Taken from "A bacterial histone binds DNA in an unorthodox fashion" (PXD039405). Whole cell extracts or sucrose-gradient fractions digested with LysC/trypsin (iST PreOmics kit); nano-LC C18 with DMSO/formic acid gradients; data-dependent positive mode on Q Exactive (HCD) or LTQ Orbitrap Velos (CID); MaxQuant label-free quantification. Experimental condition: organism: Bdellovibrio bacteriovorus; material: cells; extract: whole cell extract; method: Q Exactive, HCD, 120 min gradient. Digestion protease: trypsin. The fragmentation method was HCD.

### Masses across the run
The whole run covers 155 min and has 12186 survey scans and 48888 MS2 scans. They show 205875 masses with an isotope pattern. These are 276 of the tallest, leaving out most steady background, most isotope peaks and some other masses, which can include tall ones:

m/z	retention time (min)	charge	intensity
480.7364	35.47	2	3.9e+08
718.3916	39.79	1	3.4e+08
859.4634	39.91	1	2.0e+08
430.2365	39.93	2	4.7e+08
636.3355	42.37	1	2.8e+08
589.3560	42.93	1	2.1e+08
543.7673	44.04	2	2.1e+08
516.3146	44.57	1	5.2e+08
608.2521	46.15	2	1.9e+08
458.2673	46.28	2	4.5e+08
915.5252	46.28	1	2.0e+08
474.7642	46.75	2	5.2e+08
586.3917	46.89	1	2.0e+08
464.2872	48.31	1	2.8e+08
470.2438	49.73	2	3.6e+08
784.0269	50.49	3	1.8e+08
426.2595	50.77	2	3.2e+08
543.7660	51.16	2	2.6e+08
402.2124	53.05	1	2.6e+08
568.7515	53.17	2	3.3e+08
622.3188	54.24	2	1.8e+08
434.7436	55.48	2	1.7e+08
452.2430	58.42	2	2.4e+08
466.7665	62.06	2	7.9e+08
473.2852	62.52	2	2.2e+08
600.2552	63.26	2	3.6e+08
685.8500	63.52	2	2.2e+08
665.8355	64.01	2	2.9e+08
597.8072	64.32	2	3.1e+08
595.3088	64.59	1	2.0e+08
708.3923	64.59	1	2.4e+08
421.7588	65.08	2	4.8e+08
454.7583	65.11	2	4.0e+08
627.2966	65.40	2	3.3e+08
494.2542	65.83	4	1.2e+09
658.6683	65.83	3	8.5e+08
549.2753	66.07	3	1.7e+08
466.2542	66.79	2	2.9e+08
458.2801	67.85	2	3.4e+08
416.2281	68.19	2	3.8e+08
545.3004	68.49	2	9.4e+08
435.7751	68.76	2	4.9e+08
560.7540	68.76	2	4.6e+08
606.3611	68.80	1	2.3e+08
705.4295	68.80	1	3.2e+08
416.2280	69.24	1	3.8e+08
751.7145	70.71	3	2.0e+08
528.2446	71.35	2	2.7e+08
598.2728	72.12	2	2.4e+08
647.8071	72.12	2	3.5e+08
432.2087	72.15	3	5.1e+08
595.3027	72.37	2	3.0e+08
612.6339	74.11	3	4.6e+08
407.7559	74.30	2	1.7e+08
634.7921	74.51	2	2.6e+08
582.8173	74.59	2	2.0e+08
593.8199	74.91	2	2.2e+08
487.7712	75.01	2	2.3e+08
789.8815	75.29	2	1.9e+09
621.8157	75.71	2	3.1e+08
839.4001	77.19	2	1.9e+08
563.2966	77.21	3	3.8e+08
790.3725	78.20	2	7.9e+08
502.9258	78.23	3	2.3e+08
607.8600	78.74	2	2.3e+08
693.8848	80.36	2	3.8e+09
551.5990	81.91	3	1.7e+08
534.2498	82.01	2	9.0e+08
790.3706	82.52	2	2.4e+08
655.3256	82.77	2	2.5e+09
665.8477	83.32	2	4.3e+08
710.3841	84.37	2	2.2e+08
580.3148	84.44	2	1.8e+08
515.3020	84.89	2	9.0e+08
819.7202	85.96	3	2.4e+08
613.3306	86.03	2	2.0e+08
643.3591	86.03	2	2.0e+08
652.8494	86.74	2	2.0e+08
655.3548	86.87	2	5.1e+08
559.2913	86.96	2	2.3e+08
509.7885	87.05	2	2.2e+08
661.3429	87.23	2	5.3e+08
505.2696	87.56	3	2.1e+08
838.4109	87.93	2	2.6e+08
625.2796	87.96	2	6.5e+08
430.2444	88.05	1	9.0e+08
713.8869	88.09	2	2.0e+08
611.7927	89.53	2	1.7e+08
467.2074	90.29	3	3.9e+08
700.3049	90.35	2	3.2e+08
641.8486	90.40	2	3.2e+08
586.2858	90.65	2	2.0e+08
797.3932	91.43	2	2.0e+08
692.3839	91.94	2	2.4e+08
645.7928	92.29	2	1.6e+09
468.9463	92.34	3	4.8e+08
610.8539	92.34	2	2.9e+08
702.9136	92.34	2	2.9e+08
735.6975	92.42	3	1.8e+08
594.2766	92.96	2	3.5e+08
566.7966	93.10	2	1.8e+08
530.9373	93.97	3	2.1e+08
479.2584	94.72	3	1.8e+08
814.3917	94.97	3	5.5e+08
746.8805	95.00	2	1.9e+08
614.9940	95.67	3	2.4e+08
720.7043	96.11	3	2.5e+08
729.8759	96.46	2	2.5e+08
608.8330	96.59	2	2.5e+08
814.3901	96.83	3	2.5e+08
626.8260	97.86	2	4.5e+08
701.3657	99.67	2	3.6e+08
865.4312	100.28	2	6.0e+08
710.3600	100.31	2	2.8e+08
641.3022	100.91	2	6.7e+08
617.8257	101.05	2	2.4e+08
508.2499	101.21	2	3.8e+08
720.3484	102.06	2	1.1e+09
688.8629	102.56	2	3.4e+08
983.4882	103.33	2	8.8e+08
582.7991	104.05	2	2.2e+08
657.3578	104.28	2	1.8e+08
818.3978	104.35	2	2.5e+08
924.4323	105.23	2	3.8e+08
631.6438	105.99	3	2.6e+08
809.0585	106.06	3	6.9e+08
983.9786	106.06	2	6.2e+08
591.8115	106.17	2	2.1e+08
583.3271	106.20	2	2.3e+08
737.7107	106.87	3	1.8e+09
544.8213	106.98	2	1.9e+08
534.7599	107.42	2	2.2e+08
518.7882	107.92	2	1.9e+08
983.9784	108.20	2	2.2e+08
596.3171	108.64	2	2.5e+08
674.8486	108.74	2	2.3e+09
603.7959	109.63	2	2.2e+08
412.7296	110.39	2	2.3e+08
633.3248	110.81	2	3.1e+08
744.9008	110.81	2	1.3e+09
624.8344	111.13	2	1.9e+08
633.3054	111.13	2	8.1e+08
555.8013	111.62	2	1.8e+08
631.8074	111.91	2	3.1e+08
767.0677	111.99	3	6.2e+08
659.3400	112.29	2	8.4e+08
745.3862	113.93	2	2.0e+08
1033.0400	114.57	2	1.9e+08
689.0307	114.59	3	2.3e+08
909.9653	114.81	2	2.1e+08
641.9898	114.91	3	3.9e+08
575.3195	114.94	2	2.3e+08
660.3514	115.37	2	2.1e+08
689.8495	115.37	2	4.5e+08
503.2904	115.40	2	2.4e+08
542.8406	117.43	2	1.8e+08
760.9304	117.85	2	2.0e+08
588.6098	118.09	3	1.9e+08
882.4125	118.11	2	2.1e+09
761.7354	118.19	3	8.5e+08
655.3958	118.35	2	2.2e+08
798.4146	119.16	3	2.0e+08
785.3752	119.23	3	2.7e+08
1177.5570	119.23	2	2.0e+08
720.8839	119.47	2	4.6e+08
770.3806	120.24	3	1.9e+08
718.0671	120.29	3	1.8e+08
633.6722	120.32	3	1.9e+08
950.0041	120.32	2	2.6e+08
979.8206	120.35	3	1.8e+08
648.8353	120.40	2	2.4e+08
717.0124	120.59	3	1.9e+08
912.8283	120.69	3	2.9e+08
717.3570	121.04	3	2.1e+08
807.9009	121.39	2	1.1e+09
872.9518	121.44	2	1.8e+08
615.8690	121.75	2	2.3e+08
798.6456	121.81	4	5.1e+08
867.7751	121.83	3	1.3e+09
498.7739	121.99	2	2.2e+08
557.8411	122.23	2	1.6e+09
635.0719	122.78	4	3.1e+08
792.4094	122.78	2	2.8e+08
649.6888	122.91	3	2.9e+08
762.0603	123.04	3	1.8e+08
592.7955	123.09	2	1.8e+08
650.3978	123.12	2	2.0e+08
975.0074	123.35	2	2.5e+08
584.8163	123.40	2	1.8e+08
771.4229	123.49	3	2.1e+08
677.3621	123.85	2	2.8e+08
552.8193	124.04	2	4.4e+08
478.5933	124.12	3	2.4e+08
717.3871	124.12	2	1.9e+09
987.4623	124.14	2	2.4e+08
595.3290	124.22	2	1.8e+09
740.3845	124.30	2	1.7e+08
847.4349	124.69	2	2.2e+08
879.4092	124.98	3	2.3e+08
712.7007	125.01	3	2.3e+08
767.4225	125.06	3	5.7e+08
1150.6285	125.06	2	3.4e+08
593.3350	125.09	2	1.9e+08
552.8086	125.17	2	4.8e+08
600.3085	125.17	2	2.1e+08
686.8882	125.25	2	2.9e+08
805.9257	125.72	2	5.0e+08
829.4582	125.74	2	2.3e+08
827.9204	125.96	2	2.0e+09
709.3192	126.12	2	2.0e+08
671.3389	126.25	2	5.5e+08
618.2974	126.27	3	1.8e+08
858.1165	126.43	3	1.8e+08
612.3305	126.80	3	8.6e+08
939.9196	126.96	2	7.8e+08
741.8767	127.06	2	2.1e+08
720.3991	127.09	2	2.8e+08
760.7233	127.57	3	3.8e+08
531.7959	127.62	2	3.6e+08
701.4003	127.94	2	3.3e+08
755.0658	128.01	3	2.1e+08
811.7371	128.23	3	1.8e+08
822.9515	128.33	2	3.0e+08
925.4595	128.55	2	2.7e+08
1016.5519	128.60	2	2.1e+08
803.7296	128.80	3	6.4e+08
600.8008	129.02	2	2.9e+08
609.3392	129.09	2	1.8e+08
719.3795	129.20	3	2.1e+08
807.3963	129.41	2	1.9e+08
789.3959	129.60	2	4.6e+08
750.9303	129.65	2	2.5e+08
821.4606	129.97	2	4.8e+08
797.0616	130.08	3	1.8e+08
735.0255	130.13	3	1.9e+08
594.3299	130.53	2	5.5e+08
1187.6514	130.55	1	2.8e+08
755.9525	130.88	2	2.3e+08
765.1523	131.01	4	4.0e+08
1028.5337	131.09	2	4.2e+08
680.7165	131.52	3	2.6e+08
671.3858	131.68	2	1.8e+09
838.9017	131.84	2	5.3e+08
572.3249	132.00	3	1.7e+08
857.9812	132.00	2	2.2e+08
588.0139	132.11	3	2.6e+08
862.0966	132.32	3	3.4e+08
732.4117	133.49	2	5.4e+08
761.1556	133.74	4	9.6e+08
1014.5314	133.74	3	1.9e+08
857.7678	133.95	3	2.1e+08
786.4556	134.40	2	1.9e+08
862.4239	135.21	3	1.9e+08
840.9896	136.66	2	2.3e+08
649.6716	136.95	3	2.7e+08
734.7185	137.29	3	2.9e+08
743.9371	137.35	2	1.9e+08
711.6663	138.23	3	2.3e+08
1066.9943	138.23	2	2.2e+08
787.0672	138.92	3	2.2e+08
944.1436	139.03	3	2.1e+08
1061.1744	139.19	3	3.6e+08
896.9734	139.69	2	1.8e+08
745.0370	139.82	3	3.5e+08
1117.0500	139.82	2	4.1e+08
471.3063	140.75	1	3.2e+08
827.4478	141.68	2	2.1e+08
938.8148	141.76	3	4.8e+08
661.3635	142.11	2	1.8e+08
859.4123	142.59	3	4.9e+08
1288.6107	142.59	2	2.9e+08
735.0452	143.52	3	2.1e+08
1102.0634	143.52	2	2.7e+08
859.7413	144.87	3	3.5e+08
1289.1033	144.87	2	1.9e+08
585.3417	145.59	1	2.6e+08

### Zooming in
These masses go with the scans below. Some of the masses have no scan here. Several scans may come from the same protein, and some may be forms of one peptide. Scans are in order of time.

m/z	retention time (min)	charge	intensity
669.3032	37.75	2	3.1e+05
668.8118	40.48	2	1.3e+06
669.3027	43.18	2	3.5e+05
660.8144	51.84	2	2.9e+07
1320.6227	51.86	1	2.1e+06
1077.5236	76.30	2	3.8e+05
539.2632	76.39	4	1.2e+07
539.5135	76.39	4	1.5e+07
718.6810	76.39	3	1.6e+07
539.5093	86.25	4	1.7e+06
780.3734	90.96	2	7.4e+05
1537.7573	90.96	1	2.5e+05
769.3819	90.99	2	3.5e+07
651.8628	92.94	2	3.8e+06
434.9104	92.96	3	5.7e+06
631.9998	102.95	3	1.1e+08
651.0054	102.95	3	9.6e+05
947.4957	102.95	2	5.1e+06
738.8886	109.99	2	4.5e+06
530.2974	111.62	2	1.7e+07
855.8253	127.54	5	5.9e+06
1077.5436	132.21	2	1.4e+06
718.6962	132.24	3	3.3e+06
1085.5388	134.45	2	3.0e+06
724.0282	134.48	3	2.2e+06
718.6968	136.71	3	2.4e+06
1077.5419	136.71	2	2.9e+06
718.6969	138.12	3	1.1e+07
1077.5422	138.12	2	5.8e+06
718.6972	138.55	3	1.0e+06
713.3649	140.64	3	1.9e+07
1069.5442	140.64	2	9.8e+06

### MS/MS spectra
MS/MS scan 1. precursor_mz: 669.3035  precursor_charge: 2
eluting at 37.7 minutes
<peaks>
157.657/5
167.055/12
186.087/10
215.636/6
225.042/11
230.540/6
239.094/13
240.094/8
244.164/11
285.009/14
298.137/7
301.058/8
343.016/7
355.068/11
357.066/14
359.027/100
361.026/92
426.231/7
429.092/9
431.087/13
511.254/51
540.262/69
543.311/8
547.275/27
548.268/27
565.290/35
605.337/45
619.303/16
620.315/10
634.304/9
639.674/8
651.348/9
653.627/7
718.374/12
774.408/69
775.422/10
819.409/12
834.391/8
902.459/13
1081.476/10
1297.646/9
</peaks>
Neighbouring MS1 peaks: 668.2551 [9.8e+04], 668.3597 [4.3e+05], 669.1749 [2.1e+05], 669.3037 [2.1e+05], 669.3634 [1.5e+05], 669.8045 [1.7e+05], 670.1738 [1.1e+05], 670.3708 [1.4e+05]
Best match: GAGADM[+15.9949]TVAN[+0.9840]ATNK [low, 45%]; alternatively GAGADM[+15.9949]TVANATN[+0.9840]K [low, 40%]; alternatively other [very low, 15%]
The doubt is over which residue is modified.
Protein: Aconitate hydratase A (leuC, Q6MJJ3)
Peak annotations (top candidate): {"b3": 186.087, "y5": 548.268, "y6": 619.303, "y7": 718.374, "y8": 819.409, "y9-64": 902.459, "y10": 1081.476}

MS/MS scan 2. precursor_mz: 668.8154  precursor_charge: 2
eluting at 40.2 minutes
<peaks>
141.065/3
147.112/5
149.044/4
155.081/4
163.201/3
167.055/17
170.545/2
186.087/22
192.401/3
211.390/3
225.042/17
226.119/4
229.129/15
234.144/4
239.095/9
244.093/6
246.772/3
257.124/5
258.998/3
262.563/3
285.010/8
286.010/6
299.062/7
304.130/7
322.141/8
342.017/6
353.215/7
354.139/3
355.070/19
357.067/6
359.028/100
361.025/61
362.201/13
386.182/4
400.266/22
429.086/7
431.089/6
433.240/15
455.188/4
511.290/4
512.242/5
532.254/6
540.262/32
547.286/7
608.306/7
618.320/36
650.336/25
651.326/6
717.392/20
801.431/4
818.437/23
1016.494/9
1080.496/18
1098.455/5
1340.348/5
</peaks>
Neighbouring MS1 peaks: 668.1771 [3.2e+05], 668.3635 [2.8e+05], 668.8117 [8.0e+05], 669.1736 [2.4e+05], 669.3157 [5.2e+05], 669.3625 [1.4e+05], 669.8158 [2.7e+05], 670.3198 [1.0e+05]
Best match: GAGADM[+15.9949]TVANATNK [high, 90%]
Protein: Aconitate hydratase A (leuC, Q6MJJ3)
Peak annotations: {"y1": 147.112, "b3": 186.087, "a4": 229.129, "int. GAD": 244.093, "b4": 257.124, "b5-18": 354.139, "y3": 362.201, "y4": 433.240, "b6-64": 455.188, "y5": 547.286, "y6": 618.320, "y7": 717.392, "y8": 818.437, "y10-64": 1016.494, "y10": 1080.496}

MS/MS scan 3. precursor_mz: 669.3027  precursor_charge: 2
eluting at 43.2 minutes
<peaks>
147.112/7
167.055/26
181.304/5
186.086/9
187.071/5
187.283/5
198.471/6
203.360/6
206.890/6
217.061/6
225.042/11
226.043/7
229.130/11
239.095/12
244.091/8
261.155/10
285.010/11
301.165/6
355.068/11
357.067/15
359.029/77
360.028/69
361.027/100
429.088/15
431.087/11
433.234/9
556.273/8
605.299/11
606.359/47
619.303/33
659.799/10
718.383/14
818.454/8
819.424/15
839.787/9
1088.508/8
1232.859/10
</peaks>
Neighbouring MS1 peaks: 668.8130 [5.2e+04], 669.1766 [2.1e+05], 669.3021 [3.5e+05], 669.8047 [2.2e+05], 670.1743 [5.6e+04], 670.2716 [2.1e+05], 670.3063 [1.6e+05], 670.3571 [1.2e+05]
Compared with scan 2, this peptide measures about 0.97 Da heavier. The peaks in common include that scan's b3, y1 and y4. Moved by the same mass: that scan's y6 to 619.303, y7 to 718.383, y8 to 819.424.
Best match: GAGADM[+15.9949]TVAN[+0.9840]ATNK [high, 95%]
Protein: Aconitate hydratase A (leuC, Q6MJJ3)
Peak annotations: {"y1": 147.112, "b3": 186.086, "y2": 261.155, "y4": 433.234, "y6": 619.303, "y7": 718.383, "y8": 819.424}

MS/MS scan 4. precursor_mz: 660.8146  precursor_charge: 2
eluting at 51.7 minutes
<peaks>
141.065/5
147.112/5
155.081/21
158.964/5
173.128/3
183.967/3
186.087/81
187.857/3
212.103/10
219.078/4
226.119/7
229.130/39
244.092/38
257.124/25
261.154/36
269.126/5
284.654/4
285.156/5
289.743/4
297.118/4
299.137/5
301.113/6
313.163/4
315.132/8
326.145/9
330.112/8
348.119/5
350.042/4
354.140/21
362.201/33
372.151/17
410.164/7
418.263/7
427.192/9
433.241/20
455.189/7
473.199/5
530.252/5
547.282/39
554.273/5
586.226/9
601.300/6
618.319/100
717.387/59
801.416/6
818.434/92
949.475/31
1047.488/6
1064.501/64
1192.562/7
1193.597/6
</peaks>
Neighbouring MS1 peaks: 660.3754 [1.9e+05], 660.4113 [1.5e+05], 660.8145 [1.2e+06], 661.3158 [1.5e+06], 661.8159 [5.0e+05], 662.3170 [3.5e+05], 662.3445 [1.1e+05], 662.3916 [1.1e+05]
Relative to scan 2, the neutral mass is about 16.00 Da lighter. The peaks in common include scan 2's b4, y1, y3, y4, y5, y6, y7 and y8. Moved by the same mass: scan 2's y10 to 1064.501.
Best match: GAGADMTVANATNK [very high, 99%]
Protein: Aconitate hydratase A (leuC, Q6MJJ3)
Peak annotations: {"y1": 147.112, "b3": 186.087, "a4": 229.130, "int. GAD": 244.092, "b4": 257.124, "y2": 261.154, "int. VAN": 285.156, "int. DMT-18": 330.112, "int. DMT": 348.119, "b5-18": 354.140, "y3": 362.201, "b5": 372.151, "y4": 433.241, "y5-17": 530.252, "y5": 547.282, "b7-18": 586.226, "y6": 618.319, "y7": 717.387, "y8-17": 801.416, "y8": 818.434, "y9": 949.475, "y10": 1064.501, "y12": 1192.562}

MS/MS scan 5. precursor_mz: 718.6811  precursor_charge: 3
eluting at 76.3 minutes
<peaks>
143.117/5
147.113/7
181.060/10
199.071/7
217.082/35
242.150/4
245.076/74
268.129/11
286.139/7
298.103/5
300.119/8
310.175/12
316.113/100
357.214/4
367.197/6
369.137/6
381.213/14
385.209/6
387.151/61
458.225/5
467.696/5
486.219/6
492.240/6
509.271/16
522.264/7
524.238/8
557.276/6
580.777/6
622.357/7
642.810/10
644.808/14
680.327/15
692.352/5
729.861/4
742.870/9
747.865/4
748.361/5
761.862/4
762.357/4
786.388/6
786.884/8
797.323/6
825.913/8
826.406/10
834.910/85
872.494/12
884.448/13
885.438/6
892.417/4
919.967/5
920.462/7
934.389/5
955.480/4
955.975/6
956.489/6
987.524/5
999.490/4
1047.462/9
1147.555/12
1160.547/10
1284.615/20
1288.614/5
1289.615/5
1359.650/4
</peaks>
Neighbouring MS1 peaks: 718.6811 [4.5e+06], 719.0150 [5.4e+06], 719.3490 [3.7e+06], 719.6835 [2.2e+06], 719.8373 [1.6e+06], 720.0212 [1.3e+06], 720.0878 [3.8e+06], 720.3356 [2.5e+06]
Best match: DEAAVPSTVHC[+57.0215]DHLIQAYK [very high, 99%]
Protein: Aconitate hydratase A (leuC, Q6MJJ3)
Peak annotations: {"y1": 147.113, "a2": 217.082, "int. IQ": 242.150, "b2": 245.076, "int. PST-18": 268.129, "int. PST": 286.139, "b3-18": 298.103, "y2": 310.175, "b3": 316.113, "b4-18": 369.137, "y3": 381.213, "int. VPST": 385.209, "b4": 387.151, "a5": 458.225, "b5": 486.219, "y4-17": 492.240, "y4": 509.271, "int. PSTVH": 522.264, "y5": 622.357, "y10(2+)": 642.810, "y12(2+)": 742.870, "y13(2+)": 786.388, "y13(2+) M+1": 786.884, "y14-18(2+)": 825.913, "y14-17(2+)": 826.406, "y14(2+)": 834.910, "y7": 872.494, "y15(2+)": 884.448, "y16(2+)": 919.967, "y16(2+) M+1": 920.462, "y17(2+)": 955.480, "y17(2+) M+1": 955.975, "y8": 987.524, "y9": 1147.555, "y10": 1284.615}

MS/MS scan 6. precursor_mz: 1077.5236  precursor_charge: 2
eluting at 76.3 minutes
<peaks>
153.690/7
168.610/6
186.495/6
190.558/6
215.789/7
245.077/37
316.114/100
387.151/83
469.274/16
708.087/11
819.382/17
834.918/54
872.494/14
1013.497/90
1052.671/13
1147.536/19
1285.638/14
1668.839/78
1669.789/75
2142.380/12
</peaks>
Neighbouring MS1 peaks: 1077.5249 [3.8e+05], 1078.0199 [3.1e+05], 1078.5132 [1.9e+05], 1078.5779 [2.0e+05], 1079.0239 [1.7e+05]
The same neutral mass as scan 5, in a different charge state and at about the same time. Recurring here: that scan's b2, b3, b4, y7, y9 and y14(2+).
Best match: DEAAVPSTVHC[+57.0215]DHLIQAYK [high, 90%]
Protein: Aconitate hydratase A (leuC, Q6MJJ3)
Peak annotations: {"b2": 245.077, "b3": 316.114, "b4": 387.151, "y14(2+)": 834.918, "y7": 872.494, "y9": 1147.536, "y14": 1668.839}

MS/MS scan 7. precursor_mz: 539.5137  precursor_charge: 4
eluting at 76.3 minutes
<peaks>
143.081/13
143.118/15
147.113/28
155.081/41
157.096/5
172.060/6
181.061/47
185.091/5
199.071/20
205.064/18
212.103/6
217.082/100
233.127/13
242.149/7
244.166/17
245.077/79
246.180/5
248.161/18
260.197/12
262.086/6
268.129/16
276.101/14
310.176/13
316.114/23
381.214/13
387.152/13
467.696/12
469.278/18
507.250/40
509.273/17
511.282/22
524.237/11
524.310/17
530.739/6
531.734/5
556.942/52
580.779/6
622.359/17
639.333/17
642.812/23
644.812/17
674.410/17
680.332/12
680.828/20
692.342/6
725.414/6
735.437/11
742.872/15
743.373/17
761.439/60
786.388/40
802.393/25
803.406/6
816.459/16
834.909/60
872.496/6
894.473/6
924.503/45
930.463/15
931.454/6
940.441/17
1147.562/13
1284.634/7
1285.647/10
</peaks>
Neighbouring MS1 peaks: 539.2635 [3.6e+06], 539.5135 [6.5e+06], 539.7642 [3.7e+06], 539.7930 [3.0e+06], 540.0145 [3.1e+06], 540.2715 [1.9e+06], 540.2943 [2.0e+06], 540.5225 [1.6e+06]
Best match: DEAAVPSTVHC[+57.0215]DHLIQAYK at M+1 [very high, 99%]
Protein: Aconitate hydratase A (leuC, Q6MJJ3)
Peak annotations: {"int. AA": 143.081, "y1": 147.113, "int. PS-28": 157.096, "int. PS": 185.091, "a2": 217.082, "int. IQ": 242.149, "b2": 245.077, "y2": 310.176, "b3": 316.114, "y3": 381.214, "b4": 387.152, "y4": 509.273, "y14(3+)": 556.942, "y5": 622.359, "y10(2+)": 642.812, "y18(3+)": 680.332, "y11(2+)": 692.342, "y6": 735.437, "y12(2+)": 742.872, "y12(2+) M+1": 743.373, "y13(2+)": 786.388, "y14(2+)": 834.909, "y7": 872.496, "y9": 1147.562, "y10": 1284.634, "y10 M+1": 1285.647}

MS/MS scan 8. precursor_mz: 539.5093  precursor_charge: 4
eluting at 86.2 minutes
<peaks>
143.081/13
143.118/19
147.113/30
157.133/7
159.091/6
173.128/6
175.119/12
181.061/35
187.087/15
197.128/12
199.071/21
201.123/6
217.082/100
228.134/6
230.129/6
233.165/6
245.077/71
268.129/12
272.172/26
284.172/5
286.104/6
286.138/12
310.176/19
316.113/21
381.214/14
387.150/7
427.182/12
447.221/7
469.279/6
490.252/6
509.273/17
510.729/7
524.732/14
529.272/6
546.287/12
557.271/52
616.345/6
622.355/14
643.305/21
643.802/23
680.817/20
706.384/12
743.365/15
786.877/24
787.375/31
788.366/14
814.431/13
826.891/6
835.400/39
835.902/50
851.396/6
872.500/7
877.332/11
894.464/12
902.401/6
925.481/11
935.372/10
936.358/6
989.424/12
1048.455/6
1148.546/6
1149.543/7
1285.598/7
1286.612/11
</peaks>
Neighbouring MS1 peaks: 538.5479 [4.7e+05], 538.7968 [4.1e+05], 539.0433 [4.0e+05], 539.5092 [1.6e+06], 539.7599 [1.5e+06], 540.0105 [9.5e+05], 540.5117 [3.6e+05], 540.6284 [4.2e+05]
Best match: unidentified

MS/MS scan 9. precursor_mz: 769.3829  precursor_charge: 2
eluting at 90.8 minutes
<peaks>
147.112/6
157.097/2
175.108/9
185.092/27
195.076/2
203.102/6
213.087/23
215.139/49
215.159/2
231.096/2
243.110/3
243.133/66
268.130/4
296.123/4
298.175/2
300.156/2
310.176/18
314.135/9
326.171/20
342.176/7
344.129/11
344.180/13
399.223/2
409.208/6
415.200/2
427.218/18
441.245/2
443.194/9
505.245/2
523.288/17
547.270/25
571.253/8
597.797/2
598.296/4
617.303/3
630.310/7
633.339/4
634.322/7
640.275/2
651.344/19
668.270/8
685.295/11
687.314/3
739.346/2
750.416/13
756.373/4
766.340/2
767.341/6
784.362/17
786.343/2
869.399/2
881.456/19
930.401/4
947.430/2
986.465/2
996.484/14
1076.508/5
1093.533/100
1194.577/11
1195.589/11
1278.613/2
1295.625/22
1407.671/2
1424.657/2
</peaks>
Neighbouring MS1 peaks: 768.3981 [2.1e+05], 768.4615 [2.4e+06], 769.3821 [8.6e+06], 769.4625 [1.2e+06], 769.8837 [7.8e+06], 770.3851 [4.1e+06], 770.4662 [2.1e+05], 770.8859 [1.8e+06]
Best match: IETTPDMVQNVYK [very high, 99%]
Protein: Aconitate hydratase A (leuC, Q6MJJ3)
Peak annotations: {"y1": 147.112, "int. TT-28": 175.108, "int. PD-28": 185.092, "int. TT": 203.102, "int. PD": 213.087, "a2": 215.139, "int. ET": 231.096, "int. QN": 243.110, "b2": 243.133, "int. TPD-18": 296.123, "int. TTP": 300.156, "y2": 310.176, "int. TPD": 314.135, "b3-18": 326.171, "int. VQN": 342.176, "int. PDM": 344.129, "b3": 344.180, "b4-18": 427.218, "int. VQNV": 441.245, "int. PDMV": 443.194, "y4": 523.288, "y9(2+)": 547.270, "int. PDMVQ": 571.253, "y10(2+)": 597.797, "y5-17": 634.322, "y5": 651.344, "int. PDMVQN": 685.295, "y6": 750.416, "b8-18": 869.399, "y7": 881.456, "y8": 996.484, "y9-17": 1076.508, "y9": 1093.533, "y10": 1194.577, "y10 M+1": 1195.589, "y11-17": 1278.613, "y11": 1295.625, "y12": 1424.657}

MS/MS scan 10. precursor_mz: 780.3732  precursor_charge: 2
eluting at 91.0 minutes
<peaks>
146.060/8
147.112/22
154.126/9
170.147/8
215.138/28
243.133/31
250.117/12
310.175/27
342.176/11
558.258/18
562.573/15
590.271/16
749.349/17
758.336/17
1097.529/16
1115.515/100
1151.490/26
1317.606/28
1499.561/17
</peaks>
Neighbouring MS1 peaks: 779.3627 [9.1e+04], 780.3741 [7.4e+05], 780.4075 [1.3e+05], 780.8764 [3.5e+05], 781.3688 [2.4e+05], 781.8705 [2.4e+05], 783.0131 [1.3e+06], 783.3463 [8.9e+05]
Best match: IETTPDMVQNVYK and a sodium ion in place of a proton (+21.982 Da), position not fixed by the fragments [low, 40%]; alternatively other [low, 60%]
Protein: Aconitate hydratase A (leuC, Q6MJJ3), if the peptide is right
Peak annotations: {"y1": 147.112, "a2": 215.138, "b2": 243.133, "y2": 310.175, "int. VQN": 342.176, "y9(2+)": 558.258, "y9": 1115.515, "b10": 1151.490, "y11": 1317.606}

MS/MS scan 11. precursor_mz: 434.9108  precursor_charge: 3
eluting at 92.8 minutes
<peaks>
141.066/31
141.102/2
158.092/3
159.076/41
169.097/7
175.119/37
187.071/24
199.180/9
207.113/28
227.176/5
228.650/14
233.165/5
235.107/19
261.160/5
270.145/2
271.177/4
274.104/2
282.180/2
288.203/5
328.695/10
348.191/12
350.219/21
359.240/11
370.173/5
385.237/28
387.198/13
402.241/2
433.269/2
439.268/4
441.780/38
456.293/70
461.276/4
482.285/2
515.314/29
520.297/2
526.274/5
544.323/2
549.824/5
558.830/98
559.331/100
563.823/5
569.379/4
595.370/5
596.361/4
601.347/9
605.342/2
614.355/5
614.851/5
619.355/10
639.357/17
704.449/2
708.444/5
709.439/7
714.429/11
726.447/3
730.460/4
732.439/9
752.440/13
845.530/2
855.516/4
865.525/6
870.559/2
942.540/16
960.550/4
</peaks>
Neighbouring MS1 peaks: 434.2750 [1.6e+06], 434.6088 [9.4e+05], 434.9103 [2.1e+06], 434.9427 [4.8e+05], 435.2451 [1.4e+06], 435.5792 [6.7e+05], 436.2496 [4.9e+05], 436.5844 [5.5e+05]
Best match: GESFLLLRPDR [very high, 99%]
Protein: Aconitate hydratase A (leuC, Q6MJJ3)
Peak annotations: {"y1-17": 158.092, "a2": 159.076, "y1": 175.119, "b2": 187.071, "int. LL-28": 199.180, "int. SF-28": 207.113, "int. LL": 227.176, "int. FL-28": 233.165, "int. SF": 235.107, "int. FL": 261.160, "b3": 274.104, "y5(2+)": 328.695, "int. SFL": 348.191, "y3-17": 370.173, "y6(2+)": 385.237, "y3": 387.198, "y7-17(2+)": 433.269, "y7(2+)": 441.780, "int. SFLL": 461.276, "y8(2+)": 515.314, "y4-17": 526.274, "y9-18(2+)": 549.824, "y9(2+)": 558.830, "y9(2+) M+1": 559.331, "y5-17": 639.357, "y6-17": 752.440, "y7-17": 865.525}

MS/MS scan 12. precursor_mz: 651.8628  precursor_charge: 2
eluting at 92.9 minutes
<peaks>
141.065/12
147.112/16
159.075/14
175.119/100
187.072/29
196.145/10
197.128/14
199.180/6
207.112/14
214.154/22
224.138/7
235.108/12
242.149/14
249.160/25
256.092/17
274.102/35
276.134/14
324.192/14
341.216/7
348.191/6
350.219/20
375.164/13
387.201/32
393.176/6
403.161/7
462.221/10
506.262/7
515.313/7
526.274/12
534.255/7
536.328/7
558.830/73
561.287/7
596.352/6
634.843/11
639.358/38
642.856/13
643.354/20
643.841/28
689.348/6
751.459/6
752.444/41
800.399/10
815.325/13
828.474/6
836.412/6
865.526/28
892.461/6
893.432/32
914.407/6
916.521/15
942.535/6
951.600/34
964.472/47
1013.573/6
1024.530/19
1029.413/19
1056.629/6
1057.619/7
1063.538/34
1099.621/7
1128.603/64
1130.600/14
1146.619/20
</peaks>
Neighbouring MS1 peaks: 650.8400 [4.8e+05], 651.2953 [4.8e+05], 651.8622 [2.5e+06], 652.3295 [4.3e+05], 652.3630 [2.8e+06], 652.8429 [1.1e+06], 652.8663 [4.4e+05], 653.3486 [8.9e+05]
The same neutral mass as scan 11, in a different charge state and at about the same time. Shared peaks include that scan's b2, b3, y1, y3, y8(2+) and y9(2+).
Best match: GESFLLLRPDR [very high, 99%]
Protein: Aconitate hydratase A (leuC, Q6MJJ3)
Peak annotations: {"a2": 159.075, "y1": 175.119, "b2": 187.072, "int. SF-28": 207.112, "int. SF": 235.108, "b3-18": 256.092, "b3": 274.102, "int. SFL": 348.191, "y3": 387.201, "b4-18": 403.161, "a5": 506.262, "y8(2+)": 515.313, "y4-17": 526.274, "b5": 534.255, "y9(2+)": 558.830, "y5-17": 639.358, "precursor-18(2+)": 642.856, "precursor-17(2+)": 643.354, "y6-18": 751.459, "y6-17": 752.444, "y7-17": 865.526, "b8": 916.521, "b9": 1013.573, "y9-17": 1099.621, "b10": 1128.603}
Apparently also in the isolation window: QLVAGFQVEADK [z=2] - y1 147.112, b2 242.149, b3 341.216, y4 462.221, y5 561.287, y6 689.348, y7 836.412, y8 893.432, y9 964.472, y10 1063.538

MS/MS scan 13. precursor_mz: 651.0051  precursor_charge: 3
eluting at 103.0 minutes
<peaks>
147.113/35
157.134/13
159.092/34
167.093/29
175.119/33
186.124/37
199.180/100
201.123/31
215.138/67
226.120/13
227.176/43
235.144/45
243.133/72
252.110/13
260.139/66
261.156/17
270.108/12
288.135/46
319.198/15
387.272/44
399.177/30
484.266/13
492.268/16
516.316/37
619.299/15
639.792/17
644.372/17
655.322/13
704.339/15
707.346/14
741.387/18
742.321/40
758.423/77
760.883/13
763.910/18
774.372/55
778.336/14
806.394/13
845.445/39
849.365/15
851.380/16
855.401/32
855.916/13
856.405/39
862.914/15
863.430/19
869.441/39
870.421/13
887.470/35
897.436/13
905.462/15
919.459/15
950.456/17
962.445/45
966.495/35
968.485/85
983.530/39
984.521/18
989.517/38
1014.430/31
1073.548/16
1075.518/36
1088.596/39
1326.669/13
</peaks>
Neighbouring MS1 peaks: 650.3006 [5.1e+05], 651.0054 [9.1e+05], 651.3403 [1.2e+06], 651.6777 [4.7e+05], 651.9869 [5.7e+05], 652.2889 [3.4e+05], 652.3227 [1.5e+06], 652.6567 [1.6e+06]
Best match: ILFGH[+57.0215]LDDPQNQELVR [moderate, 65%]; alternatively other [very low, 35%]
Protein: Aconitate hydratase A (leuC, Q6MJJ3), if the peptide is right
Peak annotations: {"y1": 175.119, "a2": 199.180, "b2": 227.176, "y3": 387.272, "int. FGH[+57.0215]": 399.177, "y8(2+)": 492.268, "y4": 516.316, "y5": 644.372, "y11-17(2+)": 655.322, "y6-17": 741.387, "y6": 758.423, "y12(2+)": 760.883, "b13-17(2+)": 774.372, "y14(2+)": 862.914, "y7-17": 869.441, "y15(2+)": 919.459, "y8-17": 966.495, "b8": 968.485, "y8": 983.530, "y11": 1326.669}

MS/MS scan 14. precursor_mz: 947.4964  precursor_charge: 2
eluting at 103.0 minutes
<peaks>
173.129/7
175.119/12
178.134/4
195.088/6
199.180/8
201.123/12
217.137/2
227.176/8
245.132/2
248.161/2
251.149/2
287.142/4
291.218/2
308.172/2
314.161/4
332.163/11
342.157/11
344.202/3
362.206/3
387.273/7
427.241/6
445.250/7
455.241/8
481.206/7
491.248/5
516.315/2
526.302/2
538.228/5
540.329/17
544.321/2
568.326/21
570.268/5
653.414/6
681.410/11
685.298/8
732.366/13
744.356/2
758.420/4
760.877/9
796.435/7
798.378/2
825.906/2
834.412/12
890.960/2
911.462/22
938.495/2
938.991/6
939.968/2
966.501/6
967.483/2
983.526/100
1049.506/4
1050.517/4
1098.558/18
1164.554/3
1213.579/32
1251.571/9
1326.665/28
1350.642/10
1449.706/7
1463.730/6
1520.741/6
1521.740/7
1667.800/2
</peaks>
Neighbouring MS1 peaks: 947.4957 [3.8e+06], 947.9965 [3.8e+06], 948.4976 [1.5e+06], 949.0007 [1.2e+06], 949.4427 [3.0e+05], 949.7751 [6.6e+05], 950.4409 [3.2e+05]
Best match: ILFGHLDDPQNQELVR [very high, 99%]
Protein: Aconitate hydratase A (leuC, Q6MJJ3)
Peak annotations: {"y1": 175.119, "int. GH": 195.088, "a2": 199.180, "b2": 227.176, "int. HL": 251.149, "int. GHL": 308.172, "int. FGH": 342.157, "y3": 387.273, "int. LFGH": 455.241, "int. HLDD": 481.206, "y4": 516.315, "a5": 540.329, "b5": 568.326, "a6": 653.414, "b6": 681.410, "y12(2+)": 732.366, "y6": 758.420, "y13(2+)": 760.877, "b7": 796.435, "y14-17(2+)": 825.906, "y14(2+)": 834.412, "y15(2+)": 890.960, "b8": 911.462, "precursor-18(2+)": 938.495, "precursor-17(2+)": 938.991, "y8-17": 966.501, "y8": 983.526, "y9": 1098.558, "y10": 1213.579, "y11": 1326.665, "y12": 1463.730, "y13": 1520.741, "y13 M+1": 1521.740, "y14": 1667.800}
Apparently also in the isolation window: TVMIVVSDSQETIENTK [z=2] - b2 201.123, y2 248.161, b3 332.163, y3 362.206, b4 445.250, y4 491.248, b5 544.321, y9 1049.506, y11 1251.571, y12 1350.642, y13 1449.706

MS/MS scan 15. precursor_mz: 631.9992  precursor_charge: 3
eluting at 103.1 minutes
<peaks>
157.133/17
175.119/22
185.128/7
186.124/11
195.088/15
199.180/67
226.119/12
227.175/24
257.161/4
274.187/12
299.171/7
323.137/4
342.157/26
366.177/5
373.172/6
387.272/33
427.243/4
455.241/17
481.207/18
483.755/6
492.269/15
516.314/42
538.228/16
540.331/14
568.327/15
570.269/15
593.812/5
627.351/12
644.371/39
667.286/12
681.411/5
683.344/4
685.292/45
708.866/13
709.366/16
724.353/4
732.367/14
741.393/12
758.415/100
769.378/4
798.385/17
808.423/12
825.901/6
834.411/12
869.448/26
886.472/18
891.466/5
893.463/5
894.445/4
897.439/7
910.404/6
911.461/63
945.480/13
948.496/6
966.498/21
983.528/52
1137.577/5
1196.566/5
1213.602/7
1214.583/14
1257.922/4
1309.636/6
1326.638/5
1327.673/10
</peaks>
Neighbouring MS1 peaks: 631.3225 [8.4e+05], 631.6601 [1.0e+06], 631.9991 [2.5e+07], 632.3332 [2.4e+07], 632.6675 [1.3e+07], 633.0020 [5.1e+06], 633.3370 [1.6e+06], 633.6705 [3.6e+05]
Same neutral mass as scan 14, in a different charge state and at about the same time. Recurring here: scan 14's b8, y1, y3, y4, y6, y8, y12(2+) and y14(2+).
Best match: ILFGHLDDPQNQELVR [very high, 99%]
Protein: Aconitate hydratase A (leuC, Q6MJJ3)
Peak annotations: {"y1": 175.119, "int. GH": 195.088, "a2": 199.180, "int. PQ": 226.119, "b2": 227.175, "y2-17": 257.161, "y2": 274.187, "int. FGH": 342.157, "int. HLD": 366.177, "y3": 387.272, "int. LFGH": 455.241, "int. HLDD": 481.207, "y8-17(2+)": 483.755, "y8(2+)": 492.269, "y4": 516.314, "a5": 540.331, "b5": 568.327, "y5-17": 627.351, "y5": 644.371, "b6": 681.411, "y12(2+)": 732.367, "y6-17": 741.393, "y6": 758.415, "y14-17(2+)": 825.901, "y14(2+)": 834.411, "y7-17": 869.448, "y7": 886.472, "b8": 911.461, "y8-17": 966.498, "y8": 983.528, "y10-17": 1196.566, "y11-17": 1309.636}

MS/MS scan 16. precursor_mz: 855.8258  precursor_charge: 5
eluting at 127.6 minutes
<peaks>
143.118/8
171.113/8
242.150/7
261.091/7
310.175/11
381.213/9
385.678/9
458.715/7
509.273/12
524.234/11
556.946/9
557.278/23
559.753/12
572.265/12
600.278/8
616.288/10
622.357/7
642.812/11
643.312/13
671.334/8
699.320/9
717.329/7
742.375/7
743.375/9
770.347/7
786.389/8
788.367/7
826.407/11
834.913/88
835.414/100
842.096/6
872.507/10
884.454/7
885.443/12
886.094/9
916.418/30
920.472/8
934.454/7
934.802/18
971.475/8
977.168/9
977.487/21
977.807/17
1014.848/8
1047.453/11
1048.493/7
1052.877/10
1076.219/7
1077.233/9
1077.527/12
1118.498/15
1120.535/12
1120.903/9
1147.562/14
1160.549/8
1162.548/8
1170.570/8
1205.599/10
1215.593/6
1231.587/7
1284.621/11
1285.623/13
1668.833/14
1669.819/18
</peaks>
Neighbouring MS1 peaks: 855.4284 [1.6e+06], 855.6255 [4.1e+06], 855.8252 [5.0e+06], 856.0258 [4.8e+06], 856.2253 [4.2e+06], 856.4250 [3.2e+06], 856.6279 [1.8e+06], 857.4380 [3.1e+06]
Best match: VAMQDATAQMALLQFMLAGKDEAAVPSTVHC[+57.0215]DHLIQAYK at M+2 [very high, 98%]
Protein: Aconitate hydratase A (leuC, Q6MJJ3)
Peak annotations: {"a2": 143.118, "b2": 171.113, "int. LQ": 242.150, "y2": 310.175, "y3": 381.213, "y4": 509.273, "y14(3+)": 556.946, "y14(3+) M+1": 557.278, "b6": 616.288, "y5": 622.357, "y10(2+)": 642.812, "y10(2+) M+1": 643.312, "b7-18": 699.320, "b7": 717.329, "b8-18": 770.347, "y13(2+)": 786.389, "b8": 788.367, "y14-17(2+)": 826.407, "y14(2+)": 834.913, "y14(2+) M+1": 835.414, "y7": 872.507, "y15(2+)": 884.454, "y24(3+)": 885.443, "b9": 916.418, "y25(3+)": 934.454, "y26(3+)": 977.168, "y27(3+)": 1014.848, "b10": 1047.453, "y29(3+)": 1076.219, "y19(2+)": 1077.527, "b11": 1118.498, "y9": 1147.562, "y22(2+)": 1205.599, "b12": 1231.587, "y10": 1284.621, "y10 M+1": 1285.623, "y14": 1668.833}

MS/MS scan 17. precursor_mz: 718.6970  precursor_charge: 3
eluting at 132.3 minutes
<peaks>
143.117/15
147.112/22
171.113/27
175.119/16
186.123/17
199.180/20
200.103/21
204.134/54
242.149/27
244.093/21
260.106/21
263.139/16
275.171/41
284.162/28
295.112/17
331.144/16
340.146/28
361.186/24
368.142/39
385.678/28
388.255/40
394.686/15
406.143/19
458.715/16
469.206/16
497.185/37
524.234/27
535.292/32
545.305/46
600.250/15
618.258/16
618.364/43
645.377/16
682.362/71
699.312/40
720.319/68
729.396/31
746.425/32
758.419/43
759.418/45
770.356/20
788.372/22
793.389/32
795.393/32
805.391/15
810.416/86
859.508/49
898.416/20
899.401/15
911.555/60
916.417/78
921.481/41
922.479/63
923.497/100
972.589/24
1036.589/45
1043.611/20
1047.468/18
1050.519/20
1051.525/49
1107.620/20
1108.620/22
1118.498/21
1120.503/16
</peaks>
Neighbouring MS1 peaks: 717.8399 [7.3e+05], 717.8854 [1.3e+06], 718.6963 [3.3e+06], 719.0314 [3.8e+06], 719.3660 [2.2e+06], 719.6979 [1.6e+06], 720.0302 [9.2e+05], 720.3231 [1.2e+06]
Best match: VAMQDATAQMALLQFM[+15.9949]LAGK [very high, 99%]
Protein: Aconitate hydratase A (leuC, Q6MJJ3)
Peak annotations: {"a2": 143.117, "y1": 147.112, "b2": 171.113, "y2-18": 186.123, "y2": 204.134, "int. LAG": 242.149, "y3": 275.171, "int. AMQ": 331.144, "y4": 388.255, "y5": 535.292, "y6-64": 618.364, "y6": 682.362, "b7-18": 699.312, "b8-18": 770.356, "y7-17": 793.389, "y7": 810.416, "y8-64": 859.508, "b9-18": 898.416, "b9-17": 899.401, "b9": 916.417, "y8": 923.497, "y9-64": 972.589, "y9": 1036.589, "b10": 1047.468, "y10": 1107.620, "y10 M+1": 1108.620, "b11": 1118.498}

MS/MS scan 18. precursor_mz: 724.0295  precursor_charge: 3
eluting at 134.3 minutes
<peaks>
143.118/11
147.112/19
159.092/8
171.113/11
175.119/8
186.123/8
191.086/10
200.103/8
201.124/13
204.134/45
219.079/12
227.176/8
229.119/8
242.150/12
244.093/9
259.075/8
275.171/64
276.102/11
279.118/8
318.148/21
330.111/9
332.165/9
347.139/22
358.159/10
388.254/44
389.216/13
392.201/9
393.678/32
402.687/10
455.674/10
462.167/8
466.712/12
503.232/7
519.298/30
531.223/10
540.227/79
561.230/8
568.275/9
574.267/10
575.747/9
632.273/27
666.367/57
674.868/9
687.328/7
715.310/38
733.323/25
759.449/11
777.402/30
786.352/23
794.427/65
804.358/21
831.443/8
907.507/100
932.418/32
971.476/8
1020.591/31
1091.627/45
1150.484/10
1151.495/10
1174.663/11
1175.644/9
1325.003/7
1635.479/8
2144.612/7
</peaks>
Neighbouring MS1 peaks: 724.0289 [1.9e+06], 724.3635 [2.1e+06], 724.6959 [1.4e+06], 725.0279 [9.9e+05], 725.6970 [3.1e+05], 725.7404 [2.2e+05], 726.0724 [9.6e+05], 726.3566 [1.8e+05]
Relative to scan 17, this peptide measures about 16.00 Da heavier. Recurring here: scan 17's b2, y1, y2, y3 and y4. Shifted by that mass: that scan's b9 to 932.418.
Best match: VAM[+15.9949]QDATAQM[+15.9949]ALLQFMLAGK [very high, 99%]
Protein: Aconitate hydratase A (leuC, Q6MJJ3)
Peak annotations: {"a2": 143.118, "y1": 147.112, "b2": 171.113, "y2-18": 186.123, "int. AM[+15.9949]-28": 191.086, "int. AQ": 200.103, "y2": 204.134, "int. AM[+15.9949]": 219.079, "int. LL": 227.176, "int. LQ": 242.150, "int. QD": 244.093, "y3": 275.171, "int. M[+15.9949]Q": 276.102, "int. FM": 279.118, "b3": 318.148, "int. M[+15.9949]AL": 332.165, "int. AM[+15.9949]Q": 347.139, "y4": 388.254, "int. LQF": 389.216, "int. FML": 392.201, "int. AM[+15.9949]QD": 462.167, "y5": 519.298, "b5": 561.230, "b6-64": 568.275, "b6": 632.273, "y6": 666.367, "b7-18": 715.310, "b7": 733.323, "y7-17": 777.402, "b8-18": 786.352, "y7": 794.427, "b8": 804.358, "y8": 907.507, "b9": 932.418, "y9": 1020.591, "y10": 1091.627, "b11": 1150.484, "b11 M+1": 1151.495, "y11-64": 1174.663}

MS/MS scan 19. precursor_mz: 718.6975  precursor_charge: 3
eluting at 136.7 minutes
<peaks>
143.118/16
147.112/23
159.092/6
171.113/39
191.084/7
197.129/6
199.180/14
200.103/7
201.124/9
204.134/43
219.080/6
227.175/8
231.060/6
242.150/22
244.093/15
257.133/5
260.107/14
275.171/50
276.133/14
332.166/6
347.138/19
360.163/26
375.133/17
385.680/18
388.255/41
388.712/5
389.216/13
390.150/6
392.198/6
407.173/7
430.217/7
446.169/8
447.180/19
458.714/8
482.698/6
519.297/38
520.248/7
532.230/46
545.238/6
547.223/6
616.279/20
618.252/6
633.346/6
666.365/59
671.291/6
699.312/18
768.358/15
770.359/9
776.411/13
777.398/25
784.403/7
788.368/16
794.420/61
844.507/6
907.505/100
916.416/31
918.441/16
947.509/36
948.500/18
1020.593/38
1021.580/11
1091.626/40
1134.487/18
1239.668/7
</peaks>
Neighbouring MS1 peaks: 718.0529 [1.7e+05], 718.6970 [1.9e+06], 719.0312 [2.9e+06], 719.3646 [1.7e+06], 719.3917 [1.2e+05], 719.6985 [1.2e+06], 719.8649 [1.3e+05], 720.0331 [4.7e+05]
The same precursor as scan 17, but 4 min later. A modification may sit on another residue here, which would move the fragments between the two sites. The peaks in common include that scan's b2, b9, y1, y2, y3 and y4.
Best match: VAMQDATAQM[+15.9949]ALLQFMLAGK [very high, 99%]
Protein: Aconitate hydratase A (leuC, Q6MJJ3)
Peak annotations: {"a2": 143.118, "y1": 147.112, "b2": 171.113, "int. M[+15.9949]A-28": 191.084, "int. LL-28": 199.180, "int. AQ": 200.103, "y2": 204.134, "int. M[+15.9949]A": 219.080, "int. LL": 227.175, "int. LQ": 242.150, "int. QD": 244.093, "int. MQ": 260.107, "y3": 275.171, "int. QF": 276.133, "int. M[+15.9949]AL": 332.166, "int. AQM[+15.9949]": 347.138, "int. MQD": 375.133, "y4": 388.255, "int. LQF": 389.216, "int. FML": 392.198, "int. QFM": 407.173, "b4": 430.217, "int. AMQD": 446.169, "y5": 519.297, "b5": 545.238, "b6": 616.279, "y6": 666.365, "b7-18": 699.312, "b8-18": 770.359, "y7-17": 777.398, "b8": 788.368, "y7": 794.420, "y8": 907.505, "b9": 916.416, "y9": 1020.593, "y10": 1091.626, "b11": 1134.487}

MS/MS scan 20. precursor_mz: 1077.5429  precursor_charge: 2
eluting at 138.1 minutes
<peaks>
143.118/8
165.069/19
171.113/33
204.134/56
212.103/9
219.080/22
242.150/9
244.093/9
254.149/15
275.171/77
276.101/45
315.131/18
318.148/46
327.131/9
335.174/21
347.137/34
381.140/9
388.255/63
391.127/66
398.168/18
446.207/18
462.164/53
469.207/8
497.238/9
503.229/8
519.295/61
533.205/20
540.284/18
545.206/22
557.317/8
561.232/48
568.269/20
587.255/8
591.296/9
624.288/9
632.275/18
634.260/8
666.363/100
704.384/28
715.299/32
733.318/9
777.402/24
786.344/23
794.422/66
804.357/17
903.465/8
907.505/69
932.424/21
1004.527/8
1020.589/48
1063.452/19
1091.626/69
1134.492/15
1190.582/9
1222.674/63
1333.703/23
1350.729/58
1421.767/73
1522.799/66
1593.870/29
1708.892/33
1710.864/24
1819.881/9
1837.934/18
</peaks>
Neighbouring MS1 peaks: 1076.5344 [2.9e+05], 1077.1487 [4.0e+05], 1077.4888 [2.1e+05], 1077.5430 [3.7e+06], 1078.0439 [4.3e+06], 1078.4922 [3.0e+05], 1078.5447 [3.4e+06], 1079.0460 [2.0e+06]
The same neutral mass as scan 19, in a different charge state. A modification may sit on another residue here, which would move the fragments between the two sites. The peaks in common include scan 19's y3, y4, y5, y6, y7, y8, y9 and y10.
Best match: VAM[+15.9949]QDATAQMALLQFMLAGK [very high, 99%]
Protein: Aconitate hydratase A (leuC, Q6MJJ3)
Peak annotations: {"a2": 143.118, "b2": 171.113, "y2": 204.134, "int. AM[+15.9949]": 219.080, "int. LQ": 242.150, "int. QD": 244.093, "b3-64": 254.149, "y3": 275.171, "int. M[+15.9949]Q": 276.101, "int. QDA": 315.131, "b3": 318.148, "int. AM[+15.9949]Q": 347.137, "y4": 388.255, "int. M[+15.9949]QD": 391.127, "b4": 446.207, "int. AM[+15.9949]QD": 462.164, "b5-64": 497.238, "y5": 519.295, "b5": 561.232, "b6-64": 568.269, "b6": 632.275, "y6": 666.363, "b7": 733.318, "y7-17": 777.402, "b8-18": 786.344, "y7": 794.422, "b8": 804.357, "y8": 907.505, "y9": 1020.589, "b10": 1063.452, "y10": 1091.626, "b11": 1134.492, "y11": 1222.674, "y12-17": 1333.703, "y12": 1350.729, "y13": 1421.767, "y14": 1522.799}

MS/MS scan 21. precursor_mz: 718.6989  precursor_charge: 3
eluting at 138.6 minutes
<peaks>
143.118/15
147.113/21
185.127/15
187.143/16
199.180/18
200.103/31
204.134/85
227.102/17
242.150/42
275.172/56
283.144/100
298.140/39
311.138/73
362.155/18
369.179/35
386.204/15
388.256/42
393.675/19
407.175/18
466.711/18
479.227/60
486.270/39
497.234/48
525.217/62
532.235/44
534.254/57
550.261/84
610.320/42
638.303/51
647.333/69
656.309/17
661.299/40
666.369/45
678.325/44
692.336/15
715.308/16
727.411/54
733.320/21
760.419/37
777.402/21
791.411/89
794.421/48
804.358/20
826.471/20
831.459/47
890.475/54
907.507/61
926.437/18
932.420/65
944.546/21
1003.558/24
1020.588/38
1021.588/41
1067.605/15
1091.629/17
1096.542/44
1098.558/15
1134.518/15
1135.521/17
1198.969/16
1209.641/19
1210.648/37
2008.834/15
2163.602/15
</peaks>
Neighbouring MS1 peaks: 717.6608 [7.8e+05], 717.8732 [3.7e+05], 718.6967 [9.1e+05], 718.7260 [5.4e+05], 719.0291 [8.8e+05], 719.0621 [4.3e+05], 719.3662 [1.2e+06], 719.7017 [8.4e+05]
Same neutral mass as scan 20, in a different charge state and at about the same time. Recurring here: that scan's y2, y3, y4, y6, y7, y8, y9 and y10.
Best match: VAM[+15.9949]QDATAQMALLQFMLAGK [very high, 99%]
Protein: Aconitate hydratase A (leuC, Q6MJJ3)
Peak annotations: {"a2": 143.118, "y1": 147.113, "y2": 204.134, "int. LAG": 242.150, "y3": 275.172, "y4": 388.256, "int. QFM": 407.175, "b5-64": 497.234, "y6": 666.369, "b7-18": 715.308, "b7": 733.320, "y7-17": 777.402, "y7": 794.421, "b8": 804.358, "y8-17": 890.475, "y8": 907.507, "b9": 932.420, "y9-17": 1003.558, "y9": 1020.588, "y9 M+1": 1021.588, "y10": 1091.629}
Apparently also in the isolation window: GIPGGHEFTSLILAILNTDGK [z=3] - y5 534.254, y6 647.333, y7 760.419, y8 831.459, y9 944.546, b11 1096.542

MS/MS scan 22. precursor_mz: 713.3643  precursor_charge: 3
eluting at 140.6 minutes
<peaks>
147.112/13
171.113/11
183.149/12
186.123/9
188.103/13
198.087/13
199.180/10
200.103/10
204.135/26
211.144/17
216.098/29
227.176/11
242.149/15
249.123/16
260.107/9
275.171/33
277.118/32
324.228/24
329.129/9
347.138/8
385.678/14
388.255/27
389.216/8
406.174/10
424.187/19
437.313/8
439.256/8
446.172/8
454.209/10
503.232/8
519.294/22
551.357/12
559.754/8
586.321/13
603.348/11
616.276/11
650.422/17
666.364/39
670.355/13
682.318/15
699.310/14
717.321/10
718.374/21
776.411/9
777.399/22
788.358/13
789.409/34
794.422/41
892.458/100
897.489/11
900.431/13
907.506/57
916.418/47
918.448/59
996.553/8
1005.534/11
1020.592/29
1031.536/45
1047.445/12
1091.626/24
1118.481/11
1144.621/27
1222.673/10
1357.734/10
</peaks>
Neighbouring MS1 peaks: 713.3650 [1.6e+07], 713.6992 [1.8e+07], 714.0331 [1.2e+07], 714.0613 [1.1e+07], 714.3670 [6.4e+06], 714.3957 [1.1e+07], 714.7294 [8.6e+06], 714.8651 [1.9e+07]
Relative to scan 17, this peptide measures about 16.00 Da lighter. Shared peaks include that scan's b2, b9, y1, y2, y3 and y4. Moved by the same mass: scan 17's y5 to 519.294, y6 to 666.364, y7 to 794.422, y8 to 907.506, y9 to 1020.592.
Best match: VAMQDATAQMALLQFMLAGK [very high, 99%]
Protein: Aconitate hydratase A (leuC, Q6MJJ3)
Peak annotations: {"y1": 147.112, "b2": 171.113, "y2-18": 186.123, "y2": 204.135, "int. LAG": 242.149, "y3": 275.171, "y4": 388.255, "int. LQF": 389.216, "int. AMQD": 446.172, "y5": 519.294, "b6": 616.276, "y6": 666.364, "b7-18": 699.310, "b7": 717.321, "y7-17": 777.399, "b8": 788.358, "y7": 794.422, "y8": 907.506, "b9": 916.418, "y9": 1020.592, "y10": 1091.626, "y11": 1222.673}

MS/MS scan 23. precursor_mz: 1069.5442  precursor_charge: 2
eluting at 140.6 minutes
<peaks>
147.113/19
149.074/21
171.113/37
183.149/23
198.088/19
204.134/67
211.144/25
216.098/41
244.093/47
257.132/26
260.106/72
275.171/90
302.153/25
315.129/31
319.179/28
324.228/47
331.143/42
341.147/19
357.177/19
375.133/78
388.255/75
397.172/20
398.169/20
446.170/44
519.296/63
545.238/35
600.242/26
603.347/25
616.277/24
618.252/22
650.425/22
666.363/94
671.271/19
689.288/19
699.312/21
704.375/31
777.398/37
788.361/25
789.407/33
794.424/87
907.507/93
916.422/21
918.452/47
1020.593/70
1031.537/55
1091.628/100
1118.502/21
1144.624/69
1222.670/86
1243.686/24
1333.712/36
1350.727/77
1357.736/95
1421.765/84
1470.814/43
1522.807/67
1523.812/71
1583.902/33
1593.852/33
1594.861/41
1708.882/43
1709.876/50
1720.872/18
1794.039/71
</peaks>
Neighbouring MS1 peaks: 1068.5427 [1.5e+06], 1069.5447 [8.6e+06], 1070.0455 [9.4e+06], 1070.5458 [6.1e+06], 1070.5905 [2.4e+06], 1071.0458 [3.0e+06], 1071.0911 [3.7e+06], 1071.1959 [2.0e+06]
Same neutral mass as scan 22, in a different charge state and at about the same time. Shared peaks include that scan's y4, y5, y6, y7, y8, y9, y10 and y11.
Best match: VAMQDATAQMALLQFMLAGK [very high, 99%]
Protein: Aconitate hydratase A (leuC, Q6MJJ3)
Peak annotations: {"y1": 147.113, "b2": 171.113, "y2": 204.134, "int. QD-28": 216.098, "int. QD": 244.093, "int. MQ": 260.106, "y3": 275.171, "b3": 302.153, "int. QDA": 315.129, "int. AMQ": 331.143, "int. MQD": 375.133, "y4": 388.255, "int. AMQD": 446.170, "y5": 519.296, "b5": 545.238, "b6": 616.277, "y6": 666.363, "b7-18": 699.312, "y7-17": 777.398, "b8": 788.361, "y7": 794.424, "y8": 907.507, "b9": 916.422, "y9": 1020.593, "y10": 1091.628, "b11": 1118.502, "y11": 1222.670, "y12-17": 1333.712, "y12": 1350.727, "y13": 1421.765, "y14": 1522.807, "y14 M+1": 1523.812, "y15": 1593.852, "y15 M+1": 1594.861, "y16": 1708.882, "y16 M+1": 1709.876}

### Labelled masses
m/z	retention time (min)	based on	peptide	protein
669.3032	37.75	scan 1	GAGADM[+15.9949]TVAN[+0.9840]ATNK (site uncertain)	leuC
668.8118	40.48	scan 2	GAGADM[+15.9949]TVANATNK	leuC
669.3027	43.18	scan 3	GAGADM[+15.9949]TVAN[+0.9840]ATNK	leuC
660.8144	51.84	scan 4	GAGADMTVANATNK	leuC
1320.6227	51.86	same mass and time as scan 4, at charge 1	GAGADMTVANATNK	leuC
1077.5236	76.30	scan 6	DEAAVPSTVHC[+57.0215]DHLIQAYK	leuC
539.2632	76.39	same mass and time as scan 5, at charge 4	DEAAVPSTVHC[+57.0215]DHLIQAYK	leuC
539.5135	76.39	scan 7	DEAAVPSTVHC[+57.0215]DHLIQAYK at M+1	leuC
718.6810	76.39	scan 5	DEAAVPSTVHC[+57.0215]DHLIQAYK	leuC
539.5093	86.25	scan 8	not assigned	-
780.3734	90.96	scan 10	IETTPDMVQNVYK and a sodium ion in place of a proton (+21.982 Da), position not fixed by the fragments (only a guess)	leuC, if the peptide is right
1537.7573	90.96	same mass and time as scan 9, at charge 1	IETTPDMVQNVYK	leuC
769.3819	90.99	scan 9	IETTPDMVQNVYK	leuC
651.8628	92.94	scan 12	GESFLLLRPDR	leuC
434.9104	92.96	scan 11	GESFLLLRPDR	leuC
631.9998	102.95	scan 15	ILFGHLDDPQNQELVR	leuC
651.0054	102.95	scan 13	ILFGH[+57.0215]LDDPQNQELVR (uncertain)	leuC, if the peptide is right
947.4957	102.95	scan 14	ILFGHLDDPQNQELVR	leuC
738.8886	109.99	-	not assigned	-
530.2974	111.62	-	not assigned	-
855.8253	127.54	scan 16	VAMQDATAQMALLQFMLAGKDEAAVPSTVHC[+57.0215]DHLIQAYK at M+2	leuC
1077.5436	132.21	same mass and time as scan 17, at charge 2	VAMQDATAQMALLQFM[+15.9949]LAGK	leuC
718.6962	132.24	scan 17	VAMQDATAQMALLQFM[+15.9949]LAGK	leuC
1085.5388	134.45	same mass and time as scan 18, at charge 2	VAM[+15.9949]QDATAQM[+15.9949]ALLQFMLAGK	leuC
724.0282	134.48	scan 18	VAM[+15.9949]QDATAQM[+15.9949]ALLQFMLAGK	leuC
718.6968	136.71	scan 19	VAMQDATAQM[+15.9949]ALLQFMLAGK	leuC
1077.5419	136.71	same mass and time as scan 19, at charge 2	VAMQDATAQM[+15.9949]ALLQFMLAGK	leuC
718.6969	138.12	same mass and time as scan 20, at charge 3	VAM[+15.9949]QDATAQMALLQFMLAGK	leuC
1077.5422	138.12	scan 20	VAM[+15.9949]QDATAQMALLQFMLAGK	leuC
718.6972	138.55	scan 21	VAM[+15.9949]QDATAQMALLQFMLAGK	leuC
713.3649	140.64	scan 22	VAMQDATAQMALLQFMLAGK	leuC
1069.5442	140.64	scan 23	VAMQDATAQMALLQFMLAGK	leuC

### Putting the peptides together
- Scans 1, 2, 3, 4, 5, 6, 7, 9, 11, 12, 14, 15, 16, 17, 18, 19, 20, 21, 22 and 23: 7 peptides of Aconitate hydratase A (leuC, Q6MJJ3). These scans cover residues 5-17 and 40-119 of its 752 residues. Scans 10 and 13 may belong here too.